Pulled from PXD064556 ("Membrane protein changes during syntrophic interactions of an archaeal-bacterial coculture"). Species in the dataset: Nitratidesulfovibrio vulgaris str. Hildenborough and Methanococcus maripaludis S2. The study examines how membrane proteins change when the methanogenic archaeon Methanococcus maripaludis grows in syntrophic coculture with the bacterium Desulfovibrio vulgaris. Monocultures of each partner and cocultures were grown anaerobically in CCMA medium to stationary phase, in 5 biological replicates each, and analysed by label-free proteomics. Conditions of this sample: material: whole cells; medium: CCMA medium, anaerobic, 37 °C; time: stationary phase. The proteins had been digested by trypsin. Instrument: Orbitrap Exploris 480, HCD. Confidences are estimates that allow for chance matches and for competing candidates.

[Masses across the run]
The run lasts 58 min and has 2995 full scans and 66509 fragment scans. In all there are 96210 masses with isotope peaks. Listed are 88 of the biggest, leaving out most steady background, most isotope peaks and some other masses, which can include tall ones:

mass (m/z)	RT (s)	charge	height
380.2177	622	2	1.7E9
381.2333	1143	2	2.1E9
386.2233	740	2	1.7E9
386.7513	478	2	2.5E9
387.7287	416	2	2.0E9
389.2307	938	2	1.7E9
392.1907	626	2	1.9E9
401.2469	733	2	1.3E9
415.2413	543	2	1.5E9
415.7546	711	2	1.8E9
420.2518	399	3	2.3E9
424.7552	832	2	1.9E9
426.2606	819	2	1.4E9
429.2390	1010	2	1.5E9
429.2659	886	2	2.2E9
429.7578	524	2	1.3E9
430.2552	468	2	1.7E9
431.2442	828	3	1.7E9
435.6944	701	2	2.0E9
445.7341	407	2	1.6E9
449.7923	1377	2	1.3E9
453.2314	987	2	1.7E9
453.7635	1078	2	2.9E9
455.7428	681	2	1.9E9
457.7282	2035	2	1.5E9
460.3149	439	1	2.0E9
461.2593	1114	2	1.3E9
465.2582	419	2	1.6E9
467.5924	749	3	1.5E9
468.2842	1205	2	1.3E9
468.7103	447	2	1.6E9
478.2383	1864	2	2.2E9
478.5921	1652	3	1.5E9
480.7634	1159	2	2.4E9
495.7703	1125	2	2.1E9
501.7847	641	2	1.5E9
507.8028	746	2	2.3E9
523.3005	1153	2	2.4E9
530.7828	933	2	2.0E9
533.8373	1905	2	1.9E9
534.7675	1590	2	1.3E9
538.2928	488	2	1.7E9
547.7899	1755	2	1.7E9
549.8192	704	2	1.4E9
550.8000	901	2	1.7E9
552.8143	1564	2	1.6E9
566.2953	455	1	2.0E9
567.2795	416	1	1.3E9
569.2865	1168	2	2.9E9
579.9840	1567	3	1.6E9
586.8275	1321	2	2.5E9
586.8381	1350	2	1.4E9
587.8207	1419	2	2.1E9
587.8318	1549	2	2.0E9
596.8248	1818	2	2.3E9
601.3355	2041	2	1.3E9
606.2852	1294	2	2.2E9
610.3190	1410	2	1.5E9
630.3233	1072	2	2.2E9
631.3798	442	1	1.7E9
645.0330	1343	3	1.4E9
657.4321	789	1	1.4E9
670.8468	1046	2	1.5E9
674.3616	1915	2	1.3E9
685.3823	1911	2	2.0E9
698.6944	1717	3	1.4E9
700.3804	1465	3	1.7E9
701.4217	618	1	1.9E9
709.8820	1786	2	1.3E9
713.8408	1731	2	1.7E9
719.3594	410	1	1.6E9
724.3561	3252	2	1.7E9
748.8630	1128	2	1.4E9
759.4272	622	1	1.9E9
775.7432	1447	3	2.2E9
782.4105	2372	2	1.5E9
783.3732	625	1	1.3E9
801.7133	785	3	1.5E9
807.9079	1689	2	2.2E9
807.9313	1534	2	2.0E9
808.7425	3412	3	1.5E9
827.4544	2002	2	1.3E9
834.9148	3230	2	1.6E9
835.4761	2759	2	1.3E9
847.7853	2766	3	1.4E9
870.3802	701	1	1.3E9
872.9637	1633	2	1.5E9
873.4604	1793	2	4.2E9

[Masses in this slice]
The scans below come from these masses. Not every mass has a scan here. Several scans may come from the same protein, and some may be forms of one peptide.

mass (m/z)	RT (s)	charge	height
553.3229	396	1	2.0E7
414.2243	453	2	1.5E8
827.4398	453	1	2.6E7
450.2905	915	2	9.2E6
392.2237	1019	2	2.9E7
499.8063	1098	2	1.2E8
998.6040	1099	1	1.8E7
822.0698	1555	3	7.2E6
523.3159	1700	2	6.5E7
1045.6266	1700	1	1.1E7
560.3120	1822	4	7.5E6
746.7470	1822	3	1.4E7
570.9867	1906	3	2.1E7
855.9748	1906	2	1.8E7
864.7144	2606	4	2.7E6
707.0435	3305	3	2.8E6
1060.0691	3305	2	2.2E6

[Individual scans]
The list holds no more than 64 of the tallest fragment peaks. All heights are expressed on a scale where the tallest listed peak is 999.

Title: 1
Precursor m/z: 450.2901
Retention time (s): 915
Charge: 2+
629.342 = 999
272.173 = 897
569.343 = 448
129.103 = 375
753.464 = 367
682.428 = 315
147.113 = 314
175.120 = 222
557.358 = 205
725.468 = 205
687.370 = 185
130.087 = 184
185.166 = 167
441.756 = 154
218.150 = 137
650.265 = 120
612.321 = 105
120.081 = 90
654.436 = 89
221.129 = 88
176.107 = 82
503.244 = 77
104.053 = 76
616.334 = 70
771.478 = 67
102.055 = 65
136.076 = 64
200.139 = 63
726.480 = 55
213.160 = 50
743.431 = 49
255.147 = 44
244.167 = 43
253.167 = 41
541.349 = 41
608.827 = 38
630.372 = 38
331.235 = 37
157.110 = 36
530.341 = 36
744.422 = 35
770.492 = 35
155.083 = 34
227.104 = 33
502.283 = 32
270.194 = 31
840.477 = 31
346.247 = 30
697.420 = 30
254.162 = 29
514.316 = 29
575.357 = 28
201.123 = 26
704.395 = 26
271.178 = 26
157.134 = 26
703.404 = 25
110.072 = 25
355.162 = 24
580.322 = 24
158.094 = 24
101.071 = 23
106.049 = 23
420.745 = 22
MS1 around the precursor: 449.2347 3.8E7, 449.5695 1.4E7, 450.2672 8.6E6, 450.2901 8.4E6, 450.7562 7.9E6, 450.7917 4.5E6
Assignments:
147.113 → y(1) +K
218.150 → y(2) +A
331.235 → y(3) +I
270.194 → b(2) +IR
569.343 → b(5) +IGE
682.428 → b(6) +I
753.464 → b(7) +A
129.103 → y(1)-H2O
130.087 → y(1)-NH3
200.139 → y(2)-H2O
201.123 → y(2)-NH3
253.167 → b(2)-NH3
541.349 → a(5)
654.436 → a(6)
725.468 → a(7)
102.055 → Imm-E
Interpretation: IRIGEIAK - good, 95%
Source protein: Pyruvate kinase (pyk, Q728T8, Nitratidesulfovibrio vulgaris)

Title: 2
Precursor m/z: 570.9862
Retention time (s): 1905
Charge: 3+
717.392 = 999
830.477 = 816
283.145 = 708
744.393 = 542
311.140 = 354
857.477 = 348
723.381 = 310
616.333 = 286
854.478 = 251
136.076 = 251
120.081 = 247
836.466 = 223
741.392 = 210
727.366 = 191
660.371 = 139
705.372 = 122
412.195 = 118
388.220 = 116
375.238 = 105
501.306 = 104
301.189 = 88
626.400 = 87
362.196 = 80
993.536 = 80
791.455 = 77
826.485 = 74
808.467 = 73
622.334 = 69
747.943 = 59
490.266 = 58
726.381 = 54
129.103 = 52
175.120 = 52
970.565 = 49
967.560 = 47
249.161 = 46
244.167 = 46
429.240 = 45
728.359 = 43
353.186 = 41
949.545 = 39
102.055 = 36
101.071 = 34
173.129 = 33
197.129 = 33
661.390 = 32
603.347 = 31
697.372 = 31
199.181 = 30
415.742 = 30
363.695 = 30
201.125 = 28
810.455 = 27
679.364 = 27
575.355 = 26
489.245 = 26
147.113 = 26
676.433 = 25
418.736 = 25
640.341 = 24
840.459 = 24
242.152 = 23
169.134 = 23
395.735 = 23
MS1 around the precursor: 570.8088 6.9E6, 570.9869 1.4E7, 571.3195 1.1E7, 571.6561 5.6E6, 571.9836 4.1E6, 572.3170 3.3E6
Assignments:
147.113 → y(1) +K
244.167 → y(2) +P
301.189 → y(3) +G
388.220 → y(4) +S
501.306 → y(5) +L
616.333 → y(6) +D
744.393 → y(7) +Q
857.477 → y(8) +L
429.240 → y(8)(2+)
970.565 → y(9) +I
747.943 → y(14)(2+)
791.455 → y(15)(2+) +S
640.341 → b(6)
741.392 → b(7) +T
854.478 → b(8) +I
967.560 → b(9) +L
129.103 → y(1)-H2O
242.152 → y(5)-H2O(2+)
726.381 → y(7)-H2O
727.366 → y(7)-NH3
363.695 → y(7)-H2O(2+)
412.195 → b(4)-H2O
622.334 → b(6)-H2O
723.381 → b(7)-H2O
362.196 → b(7)-H2O(2+)
836.466 → b(8)-H2O
418.736 → b(8)-H2O(2+)
949.545 → b(9)-H2O
697.372 → b(13)-NH3(2+)
102.055 → a(1)
826.485 → a(8)
173.129 → LS-CO internal
201.125 → LS internal
101.071 → Imm-Q
Interpretation: ESGRPLTILQDLSGPK - firm, 99%
Source protein: Pyruvate kinase (pyk, Q728T8, Nitratidesulfovibrio vulgaris)
Looks chimeric with: FYIGGIDSIR, charge 2, m/z 570.81; its peaks: y(1) 175.120, b(2) 311.140, y(3) 375.238, y(4) 490.266, y(5) 603.347, y(6) 660.371, y(7) 717.392, y(8) 830.477, y(9) 993.536

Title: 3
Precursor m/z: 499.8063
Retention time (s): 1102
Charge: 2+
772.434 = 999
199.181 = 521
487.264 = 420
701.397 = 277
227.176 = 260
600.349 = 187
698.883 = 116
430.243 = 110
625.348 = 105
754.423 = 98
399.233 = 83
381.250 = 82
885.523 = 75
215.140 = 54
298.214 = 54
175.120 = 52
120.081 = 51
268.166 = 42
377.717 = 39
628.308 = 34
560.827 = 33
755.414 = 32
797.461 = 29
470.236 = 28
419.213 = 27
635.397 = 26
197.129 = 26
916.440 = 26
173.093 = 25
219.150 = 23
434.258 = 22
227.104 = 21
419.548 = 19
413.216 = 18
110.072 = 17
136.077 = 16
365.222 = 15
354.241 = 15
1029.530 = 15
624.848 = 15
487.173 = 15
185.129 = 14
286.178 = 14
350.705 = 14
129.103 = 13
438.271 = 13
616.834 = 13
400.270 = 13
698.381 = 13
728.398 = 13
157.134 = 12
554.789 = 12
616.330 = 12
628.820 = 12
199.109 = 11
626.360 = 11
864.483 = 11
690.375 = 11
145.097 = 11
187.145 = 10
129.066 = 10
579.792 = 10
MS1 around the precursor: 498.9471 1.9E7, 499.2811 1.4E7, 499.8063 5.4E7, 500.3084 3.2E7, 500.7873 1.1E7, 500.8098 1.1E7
Assignments:
175.120 → y(1) +R
430.243 → y(4) +PAS
487.264 → y(5) +G
600.349 → y(6) +I
701.397 → y(7) +T
772.434 → y(8) +A
885.523 → y(9) +I
227.176 → b(2) +II
298.214 → b(3) +A
413.216 → y(4)-NH3
470.236 → y(5)-NH3
754.423 → y(8)-H2O
755.414 → y(8)-NH3
377.717 → y(8)-H2O(2+)
434.258 → y(9)-H2O(2+)
381.250 → b(4)-H2O
199.181 → a(2)
145.097 → AT-CO internal
157.134 → IA-CO internal
173.093 → AT internal
185.129 → IA internal
187.145 → TI-CO internal
197.129 → TI-H2O internal
215.140 → TI internal
268.166 → IGP internal
286.178 → IAT internal
Interpretation: IIATIGPASR - firm, 99%
Source protein: Pyruvate kinase (pyk, Q728T8, Nitratidesulfovibrio vulgaris)

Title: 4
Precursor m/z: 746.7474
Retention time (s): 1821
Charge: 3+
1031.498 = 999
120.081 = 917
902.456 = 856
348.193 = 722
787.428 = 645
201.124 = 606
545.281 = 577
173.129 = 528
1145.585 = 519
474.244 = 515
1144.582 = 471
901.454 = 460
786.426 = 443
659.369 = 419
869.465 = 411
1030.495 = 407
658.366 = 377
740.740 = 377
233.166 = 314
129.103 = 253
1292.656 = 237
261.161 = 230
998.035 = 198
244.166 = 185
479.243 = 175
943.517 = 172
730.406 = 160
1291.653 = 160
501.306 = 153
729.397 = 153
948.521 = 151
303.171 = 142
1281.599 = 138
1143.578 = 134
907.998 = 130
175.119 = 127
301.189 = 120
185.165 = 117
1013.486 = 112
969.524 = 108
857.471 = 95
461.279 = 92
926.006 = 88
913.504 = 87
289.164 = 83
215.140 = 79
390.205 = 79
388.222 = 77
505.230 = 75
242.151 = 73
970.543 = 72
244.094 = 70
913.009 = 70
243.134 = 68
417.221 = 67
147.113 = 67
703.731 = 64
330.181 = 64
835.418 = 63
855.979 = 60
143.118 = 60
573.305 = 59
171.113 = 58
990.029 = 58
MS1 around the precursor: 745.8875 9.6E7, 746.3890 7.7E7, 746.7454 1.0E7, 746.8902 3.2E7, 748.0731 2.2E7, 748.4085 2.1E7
Compared with scan 2, the neutral mass is about 527.28 Da heavier. Shared peaks include that scan's y(1), y(2), y(3), y(4), y(5) and y(8).
Assignments:
147.113 → y(1) +K
244.166 → y(2) +P
301.189 → y(3) +G
388.222 → y(4) +S
501.306 → y(5) +L
857.471 → y(8) +LQD
855.979 → y(16)(2+)
703.731 → y(19)(3+) +LER
243.134 → b(2) +EL
479.243 → b(8)(2+)
869.465 → b(15)(2+)
926.006 → b(16)(2+) +L
969.524 → b(17)(2+) +S
998.035 → b(18)(2+) +G
129.103 → y(1)-H2O
242.151 → y(5)-H2O(2+)
990.029 → y(18)-NH3(2+)
215.140 → a(2)
740.740 → p-H2O(3+)
Interpretation: ELERESGRPLTILQDLSGPK - firm, 99%
Source protein: Pyruvate kinase (pyk, Q728T8, Nitratidesulfovibrio vulgaris)
Looks chimeric with: SLFLEDGALAGQNR, charge 2, m/z 745.89; its peaks: y(1) 175.119, b(2) 201.124, y(2) 289.164, b(3) 348.193, y(3) 417.221, b(4) 461.279, y(4) 474.244, y(5) 545.281, y(6) 658.366, y(8) 786.426, y(9) 901.454, y(10) 1030.495, y(11) 1143.578

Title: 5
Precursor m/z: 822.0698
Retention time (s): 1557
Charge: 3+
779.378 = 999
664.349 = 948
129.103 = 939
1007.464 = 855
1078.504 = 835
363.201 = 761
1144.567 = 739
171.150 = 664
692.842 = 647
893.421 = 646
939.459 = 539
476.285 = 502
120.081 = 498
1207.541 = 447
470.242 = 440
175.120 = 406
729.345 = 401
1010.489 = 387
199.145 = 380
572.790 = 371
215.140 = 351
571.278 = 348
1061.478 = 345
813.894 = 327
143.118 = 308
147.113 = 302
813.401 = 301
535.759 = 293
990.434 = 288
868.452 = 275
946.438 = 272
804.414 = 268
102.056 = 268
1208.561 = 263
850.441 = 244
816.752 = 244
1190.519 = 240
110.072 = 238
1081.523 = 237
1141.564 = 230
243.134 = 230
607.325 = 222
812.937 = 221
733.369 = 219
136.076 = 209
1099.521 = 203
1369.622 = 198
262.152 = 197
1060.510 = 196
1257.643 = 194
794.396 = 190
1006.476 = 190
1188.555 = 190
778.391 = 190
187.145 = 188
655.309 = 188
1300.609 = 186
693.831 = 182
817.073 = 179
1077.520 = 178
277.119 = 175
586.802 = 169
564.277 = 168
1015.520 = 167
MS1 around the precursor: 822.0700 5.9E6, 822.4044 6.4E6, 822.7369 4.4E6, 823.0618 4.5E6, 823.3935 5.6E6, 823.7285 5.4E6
Assignments:
175.120 → y(1) +R
262.152 → y(2) +S
363.201 → y(3) +T
476.285 → y(4) +I
607.325 → y(5) +M
664.349 → y(6) +G
779.378 → y(7) +N(+0.98)
893.421 → y(8) +N
1007.464 → y(9) +N
1078.504 → y(10) +A
1207.541 → y(11) +E
199.145 → b(2) +VV
868.452 → b(9)
1015.520 → b(10) +F
1144.567 → b(11) +E
572.790 → b(11)(2+)
1257.643 → b(12) +L
990.434 → y(9)-NH3
1061.478 → y(10)-NH3
1190.519 → y(11)-NH3
850.441 → b(9)-H2O
564.277 → b(11)-NH3(2+)
171.150 → a(2)
187.145 → IT-CO internal
215.140 → IT internal
243.134 → EL internal
277.119 → FE internal
102.056 → Imm-E
120.081 → Imm-F
Interpretation: VVDKGPNGTFELEANNN(+0.98)GMITSR - good, 90%; or VVDKGPNGTFELEANN(+0.98)NGMITSR - speculative, 10%
These differ only in where the modification sits.
Source protein: Pyruvate kinase (pyk, Q728T8, Nitratidesulfovibrio vulgaris)

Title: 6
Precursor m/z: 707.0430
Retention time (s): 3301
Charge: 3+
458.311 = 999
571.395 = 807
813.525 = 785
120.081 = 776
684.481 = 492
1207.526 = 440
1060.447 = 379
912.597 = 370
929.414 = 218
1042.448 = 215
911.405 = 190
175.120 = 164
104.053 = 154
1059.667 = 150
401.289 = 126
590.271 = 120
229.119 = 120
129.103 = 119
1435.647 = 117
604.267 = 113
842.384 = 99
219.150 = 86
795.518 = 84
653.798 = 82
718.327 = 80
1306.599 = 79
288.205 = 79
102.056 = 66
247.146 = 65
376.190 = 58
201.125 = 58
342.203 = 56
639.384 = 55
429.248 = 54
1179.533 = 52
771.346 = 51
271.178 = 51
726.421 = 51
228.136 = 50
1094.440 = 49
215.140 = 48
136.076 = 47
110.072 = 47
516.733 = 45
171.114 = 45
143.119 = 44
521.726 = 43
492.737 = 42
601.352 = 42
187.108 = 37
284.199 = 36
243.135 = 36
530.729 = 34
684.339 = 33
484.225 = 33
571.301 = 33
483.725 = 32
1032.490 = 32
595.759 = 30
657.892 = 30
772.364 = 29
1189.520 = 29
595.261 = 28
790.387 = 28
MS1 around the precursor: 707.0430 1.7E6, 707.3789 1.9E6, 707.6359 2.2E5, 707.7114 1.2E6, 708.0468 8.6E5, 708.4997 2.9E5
Assignments:
175.120 → y(1) +R
288.205 → y(2) +L
401.289 → y(3) +L
458.311 → y(4) +G
571.395 → y(5) +I
684.481 → y(6) +L
813.525 → y(7) +E
912.597 → y(8) +V
1059.667 → y(9) +F
228.136 → b(2) +LN
771.346 → b(7)
842.384 → b(8) +A
929.414 → b(9) +S
1060.447 → b(10) +M
530.729 → b(10)(2+)
1207.526 → b(11) +F
604.267 → b(11)(2+)
1306.599 → b(12) +V
653.798 → b(12)(2+)
1435.647 → b(13) +E
718.327 → b(13)(2+)
271.178 → y(2)-NH3
795.518 → y(7)-H2O
911.405 → b(9)-H2O
1042.448 → b(10)-H2O
521.726 → b(10)-H2O(2+)
1189.520 → b(11)-H2O
595.261 → b(11)-H2O(2+)
595.759 → b(11)-NH3(2+)
1179.533 → a(11)
143.119 → IG-CO internal
171.114 → IG internal
201.125 → VE-CO internal
215.140 → EL-CO internal
219.150 → FV-CO internal
229.119 → VE internal
243.135 → EL internal
247.146 → FV internal
284.199 → LIG internal
342.203 → VEL internal
376.190 → FVE internal
102.056 → Imm-E
104.053 → Imm-M
110.072 → Imm-H
120.081 → Imm-F
Interpretation: LNFSHGDASMFVELIGLLR - firm, 99%
Source protein: Pyruvate kinase (pyk, Q728T8, Nitratidesulfovibrio vulgaris)

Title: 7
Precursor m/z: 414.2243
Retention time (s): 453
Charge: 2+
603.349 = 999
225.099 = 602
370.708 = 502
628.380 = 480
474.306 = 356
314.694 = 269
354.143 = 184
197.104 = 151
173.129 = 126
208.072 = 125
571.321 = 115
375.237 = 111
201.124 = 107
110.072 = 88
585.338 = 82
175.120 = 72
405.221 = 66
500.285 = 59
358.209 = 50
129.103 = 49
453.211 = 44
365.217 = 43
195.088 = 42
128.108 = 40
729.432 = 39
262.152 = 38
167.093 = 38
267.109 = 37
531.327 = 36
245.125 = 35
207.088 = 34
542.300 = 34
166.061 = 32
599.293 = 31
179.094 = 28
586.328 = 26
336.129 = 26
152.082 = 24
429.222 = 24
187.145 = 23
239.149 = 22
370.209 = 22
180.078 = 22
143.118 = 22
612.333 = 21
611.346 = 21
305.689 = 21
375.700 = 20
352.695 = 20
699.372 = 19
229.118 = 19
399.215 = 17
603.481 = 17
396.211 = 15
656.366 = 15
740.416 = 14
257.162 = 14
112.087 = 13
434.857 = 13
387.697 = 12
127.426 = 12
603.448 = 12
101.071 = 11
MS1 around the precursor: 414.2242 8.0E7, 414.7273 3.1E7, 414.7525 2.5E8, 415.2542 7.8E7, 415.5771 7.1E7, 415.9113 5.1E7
Assignments:
175.120 → y(1) +R
262.152 → y(2) +S
375.237 → y(3) +L
474.306 → y(4) +V
603.349 → y(5) +E
370.708 → y(6)(2+) +H
225.099 → b(2) +SH
354.143 → b(3) +E
453.211 → b(4) +V
245.125 → y(2)-NH3
358.209 → y(3)-NH3
585.338 → y(5)-H2O
586.328 → y(5)-NH3
207.088 → b(2)-H2O
336.129 → b(3)-H2O
197.104 → a(2)
405.221 → p-H2O(2+)
173.129 → LS-CO internal
201.124 → LS internal
229.118 → EV internal
267.109 → HE internal
110.072 → Imm-H
112.087 → Imm-R-NH3
Interpretation: SHEVLSR - firm, 99%
Source protein: Pyruvate kinase (pyk, Q728T8, Nitratidesulfovibrio vulgaris)

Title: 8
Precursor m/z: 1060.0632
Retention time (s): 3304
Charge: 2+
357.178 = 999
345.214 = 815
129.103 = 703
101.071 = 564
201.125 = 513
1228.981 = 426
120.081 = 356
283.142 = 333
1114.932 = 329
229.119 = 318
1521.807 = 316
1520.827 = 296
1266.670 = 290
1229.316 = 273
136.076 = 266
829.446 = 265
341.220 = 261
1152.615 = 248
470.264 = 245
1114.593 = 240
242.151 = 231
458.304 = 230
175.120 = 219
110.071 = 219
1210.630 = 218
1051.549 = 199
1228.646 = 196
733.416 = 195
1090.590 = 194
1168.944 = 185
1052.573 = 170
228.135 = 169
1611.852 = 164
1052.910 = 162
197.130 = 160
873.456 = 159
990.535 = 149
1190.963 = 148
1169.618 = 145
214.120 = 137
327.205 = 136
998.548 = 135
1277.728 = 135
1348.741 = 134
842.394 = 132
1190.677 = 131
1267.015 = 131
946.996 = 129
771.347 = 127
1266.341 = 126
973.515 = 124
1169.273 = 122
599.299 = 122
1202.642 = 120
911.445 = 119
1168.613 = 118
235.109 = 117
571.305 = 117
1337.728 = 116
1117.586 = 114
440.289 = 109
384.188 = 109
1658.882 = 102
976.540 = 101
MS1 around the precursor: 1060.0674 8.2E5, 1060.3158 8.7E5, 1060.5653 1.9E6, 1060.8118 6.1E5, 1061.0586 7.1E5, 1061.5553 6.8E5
The same neutral mass as scan 6, at another charge and at about the same time. The peaks in common include scan 6's b(2), b(7), b(8), y(1) and y(4).
Assignments:
175.120 → y(1) +R
458.304 → y(4) +GLL
1277.728 → y(11)
1520.827 → y(14) +GDA
829.446 → y(15)(2+) +H
228.135 → b(2) +LN
599.299 → b(5) +FSH
771.347 → b(7) +GD
842.394 → b(8) +A
571.305 → a(5)
1051.549 → p-NH3(2+)
110.071 → Imm-H
120.081 → Imm-F
Interpretation: LNFSHGDASMFVELIGLLR - good, 90%
Source protein: Pyruvate kinase (pyk, Q728T8, Nitratidesulfovibrio vulgaris)
Looks chimeric with: DLQIYTPGQPQGAVKNFIDFMKSAEGQALVQEAGFIPTK, charge 4, m/z 1060.06; its peaks: b(2) 229.119, y(3) 345.214, b(3) 357.178, b(4) 470.264, y(9) 990.535, y(16) 1658.882

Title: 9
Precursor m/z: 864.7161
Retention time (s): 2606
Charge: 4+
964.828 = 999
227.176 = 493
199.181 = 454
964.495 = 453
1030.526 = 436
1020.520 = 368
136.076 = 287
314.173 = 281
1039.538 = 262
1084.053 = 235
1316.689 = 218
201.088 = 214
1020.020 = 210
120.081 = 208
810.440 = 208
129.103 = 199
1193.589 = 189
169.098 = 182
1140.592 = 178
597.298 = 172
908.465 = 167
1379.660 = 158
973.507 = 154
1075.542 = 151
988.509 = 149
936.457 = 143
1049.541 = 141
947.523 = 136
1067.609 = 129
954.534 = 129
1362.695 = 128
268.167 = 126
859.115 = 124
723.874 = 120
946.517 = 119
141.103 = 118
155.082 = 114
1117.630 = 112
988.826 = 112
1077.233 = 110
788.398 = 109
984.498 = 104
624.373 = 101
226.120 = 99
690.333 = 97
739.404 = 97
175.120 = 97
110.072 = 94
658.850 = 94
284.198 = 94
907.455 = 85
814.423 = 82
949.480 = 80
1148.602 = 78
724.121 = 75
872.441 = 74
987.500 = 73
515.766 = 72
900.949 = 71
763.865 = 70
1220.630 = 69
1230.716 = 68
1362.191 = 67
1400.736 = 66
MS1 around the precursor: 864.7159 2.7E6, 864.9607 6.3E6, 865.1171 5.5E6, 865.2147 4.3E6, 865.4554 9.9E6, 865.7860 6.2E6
Assignments:
175.120 → y(1) +R
936.457 → y(8)
1049.541 → y(9) +L
1148.602 → y(10) +V
1316.689 → y(12) +PA
658.850 → y(12)(2+)
1220.630 → y(21)(2+)
1362.191 → y(24)(2+) +PAD
908.465 → y(24)(3+)
964.495 → y(26)(3+) +PA
1020.520 → y(28)(3+) +PA
1039.538 → y(29)(3+) +G
1077.233 → y(30)(3+) +L
227.176 → b(2) +LL
199.181 → a(2)
226.120 → GPA internal
268.167 → LGP internal
284.198 → LLG internal
110.072 → Imm-H
120.081 → Imm-F
964.828 → y(26)(3+) isotope
1362.695 → y(24)(2+) isotope
Interpretation: LLLGPAPAPADNRPFIPFDHPAVLAEFEIGDR - good, 90%
Source protein: Pyruvate kinase (pyk, Q728T8, Nitratidesulfovibrio vulgaris)
Looks chimeric with: EALLQAAKELFGEYGYADTTFKK, charge 3, m/z 865.12; its peaks: b(2) 201.088, b(3) 314.173, y(5) 624.373, y(6) 739.404, y(7) 810.440, b(9) 954.534, y(8) 973.507, y(9) 1030.526, b(10) 1067.609, y(10) 1193.589, y(12) 1379.660

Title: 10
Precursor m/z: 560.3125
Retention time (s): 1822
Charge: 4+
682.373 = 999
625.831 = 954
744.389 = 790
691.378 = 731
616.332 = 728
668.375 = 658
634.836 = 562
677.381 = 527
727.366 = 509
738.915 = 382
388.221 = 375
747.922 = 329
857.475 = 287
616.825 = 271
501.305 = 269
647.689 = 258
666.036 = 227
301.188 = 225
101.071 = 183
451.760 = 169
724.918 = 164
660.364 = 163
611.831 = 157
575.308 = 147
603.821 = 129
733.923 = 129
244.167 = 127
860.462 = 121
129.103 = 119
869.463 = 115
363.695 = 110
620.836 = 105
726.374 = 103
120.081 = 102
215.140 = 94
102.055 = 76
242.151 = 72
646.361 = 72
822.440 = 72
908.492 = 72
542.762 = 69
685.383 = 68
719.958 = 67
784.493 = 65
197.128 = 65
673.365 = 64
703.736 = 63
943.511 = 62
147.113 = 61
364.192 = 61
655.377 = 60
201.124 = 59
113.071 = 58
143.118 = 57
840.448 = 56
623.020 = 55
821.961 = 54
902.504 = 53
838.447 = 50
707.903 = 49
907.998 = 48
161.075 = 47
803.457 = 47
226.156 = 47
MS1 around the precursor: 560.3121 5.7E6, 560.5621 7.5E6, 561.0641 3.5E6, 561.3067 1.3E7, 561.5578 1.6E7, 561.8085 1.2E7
Same neutral mass as scan 4, at another charge and at about the same time. Shared peaks include that scan's b(15)(2+), y(1), y(2), y(3), y(4), y(5), y(8) and y(19)(3+).
Assignments:
147.113 → y(1) +K
244.167 → y(2) +P
301.188 → y(3) +G
388.221 → y(4) +S
501.305 → y(5) +L
616.332 → y(6) +D
744.389 → y(7) +Q
857.475 → y(8) +L
623.020 → y(17)(3+)
666.036 → y(18)(3+) +E
703.736 → y(19)(3+) +L
634.836 → b(11)(2+)
691.378 → b(12)(2+) +I
747.922 → b(13)(2+) +L
869.463 → b(15)(2+) +QD
129.103 → y(1)-H2O
226.156 → y(2)-H2O
242.151 → y(5)-H2O(2+)
726.374 → y(7)-H2O
727.366 → y(7)-NH3
363.695 → y(7)-H2O(2+)
840.448 → y(8)-NH3
575.308 → b(10)-H2O(2+)
625.831 → b(11)-H2O(2+)
682.373 → b(12)-H2O(2+)
738.915 → b(13)-H2O(2+)
860.462 → b(15)-H2O(2+)
102.055 → a(1)
215.140 → a(2)
201.124 → LS internal
101.071 → Imm-Q
Interpretation: ELERESGRPLTILQDLSGPK - firm, 99%
Source protein: Pyruvate kinase (pyk, Q728T8, Nitratidesulfovibrio vulgaris)

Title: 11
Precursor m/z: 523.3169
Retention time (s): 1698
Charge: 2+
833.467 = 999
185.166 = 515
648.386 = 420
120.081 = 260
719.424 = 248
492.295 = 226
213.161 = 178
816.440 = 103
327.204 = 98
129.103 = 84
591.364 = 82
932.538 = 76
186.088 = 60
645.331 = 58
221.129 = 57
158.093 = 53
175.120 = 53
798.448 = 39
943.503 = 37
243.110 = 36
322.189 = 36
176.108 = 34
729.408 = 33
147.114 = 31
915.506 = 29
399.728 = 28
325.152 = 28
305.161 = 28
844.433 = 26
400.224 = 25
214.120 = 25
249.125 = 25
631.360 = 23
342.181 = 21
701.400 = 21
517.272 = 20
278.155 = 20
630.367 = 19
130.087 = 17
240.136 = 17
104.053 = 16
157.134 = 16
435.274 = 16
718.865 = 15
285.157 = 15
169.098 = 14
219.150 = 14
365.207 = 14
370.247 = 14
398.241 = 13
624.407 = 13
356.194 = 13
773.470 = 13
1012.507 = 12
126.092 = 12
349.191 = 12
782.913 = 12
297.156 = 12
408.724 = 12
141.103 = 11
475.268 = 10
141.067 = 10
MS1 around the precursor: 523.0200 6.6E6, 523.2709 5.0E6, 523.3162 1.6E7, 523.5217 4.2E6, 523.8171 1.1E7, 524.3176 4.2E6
Assignments:
175.120 → y(1) +R
322.189 → y(2) +F
435.274 → y(3) +I
492.295 → y(4) +G
591.364 → y(5) +V
648.386 → y(6) +G
719.424 → y(7) +A
833.467 → y(8) +N
932.538 → y(9) +V
213.161 → b(2) +LV
327.204 → b(3) +N
398.241 → b(4) +A
158.093 → y(1)-NH3
305.161 → y(2)-NH3
475.268 → y(4)-NH3
631.360 → y(6)-NH3
816.440 → y(8)-NH3
408.724 → y(8)-NH3(2+)
915.506 → y(9)-NH3
185.166 → a(2)
370.247 → a(4)
186.088 → NA internal
214.120 → VN internal
243.110 → NAG internal
285.157 → VNA internal
342.181 → VNAG internal
120.081 → Imm-F
Interpretation: LVNAGVGIFR - firm, 99%
Source protein: Pyruvate kinase (pyk, Q728T8, Nitratidesulfovibrio vulgaris)

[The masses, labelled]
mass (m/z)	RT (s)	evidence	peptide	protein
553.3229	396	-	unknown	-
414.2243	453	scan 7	SHEVLSR	pyk
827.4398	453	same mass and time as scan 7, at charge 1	SHEVLSR	pyk
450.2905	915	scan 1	IRIGEIAK	pyk
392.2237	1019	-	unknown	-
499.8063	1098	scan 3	IIATIGPASR	pyk
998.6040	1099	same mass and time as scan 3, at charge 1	IIATIGPASR	pyk
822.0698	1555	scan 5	VVDKGPNGTFELEANNN(+0.98)GMITSR (site uncertain)	pyk
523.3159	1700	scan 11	LVNAGVGIFR	pyk
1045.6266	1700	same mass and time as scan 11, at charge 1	LVNAGVGIFR	pyk
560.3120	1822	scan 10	ELERESGRPLTILQDLSGPK	pyk
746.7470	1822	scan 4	ELERESGRPLTILQDLSGPK	pyk
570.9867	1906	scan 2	ESGRPLTILQDLSGPK	pyk
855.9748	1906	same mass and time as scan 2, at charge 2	ESGRPLTILQDLSGPK	pyk
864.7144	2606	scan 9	LLLGPAPAPADNRPFIPFDHPAVLAEFEIGDR	pyk
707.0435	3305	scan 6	LNFSHGDASMFVELIGLLR	pyk
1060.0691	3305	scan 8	LNFSHGDASMFVELIGLLR	pyk

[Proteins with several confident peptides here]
- Scans 1, 2, 3, 4, 5, 6, 7, 8, 9, 10 and 11: 9 peptides of Pyruvate kinase (pyk, Q728T8, Nitratidesulfovibrio vulgaris). These scans cover residues 5-78, 89-120 and 132-154 of its 469 residues.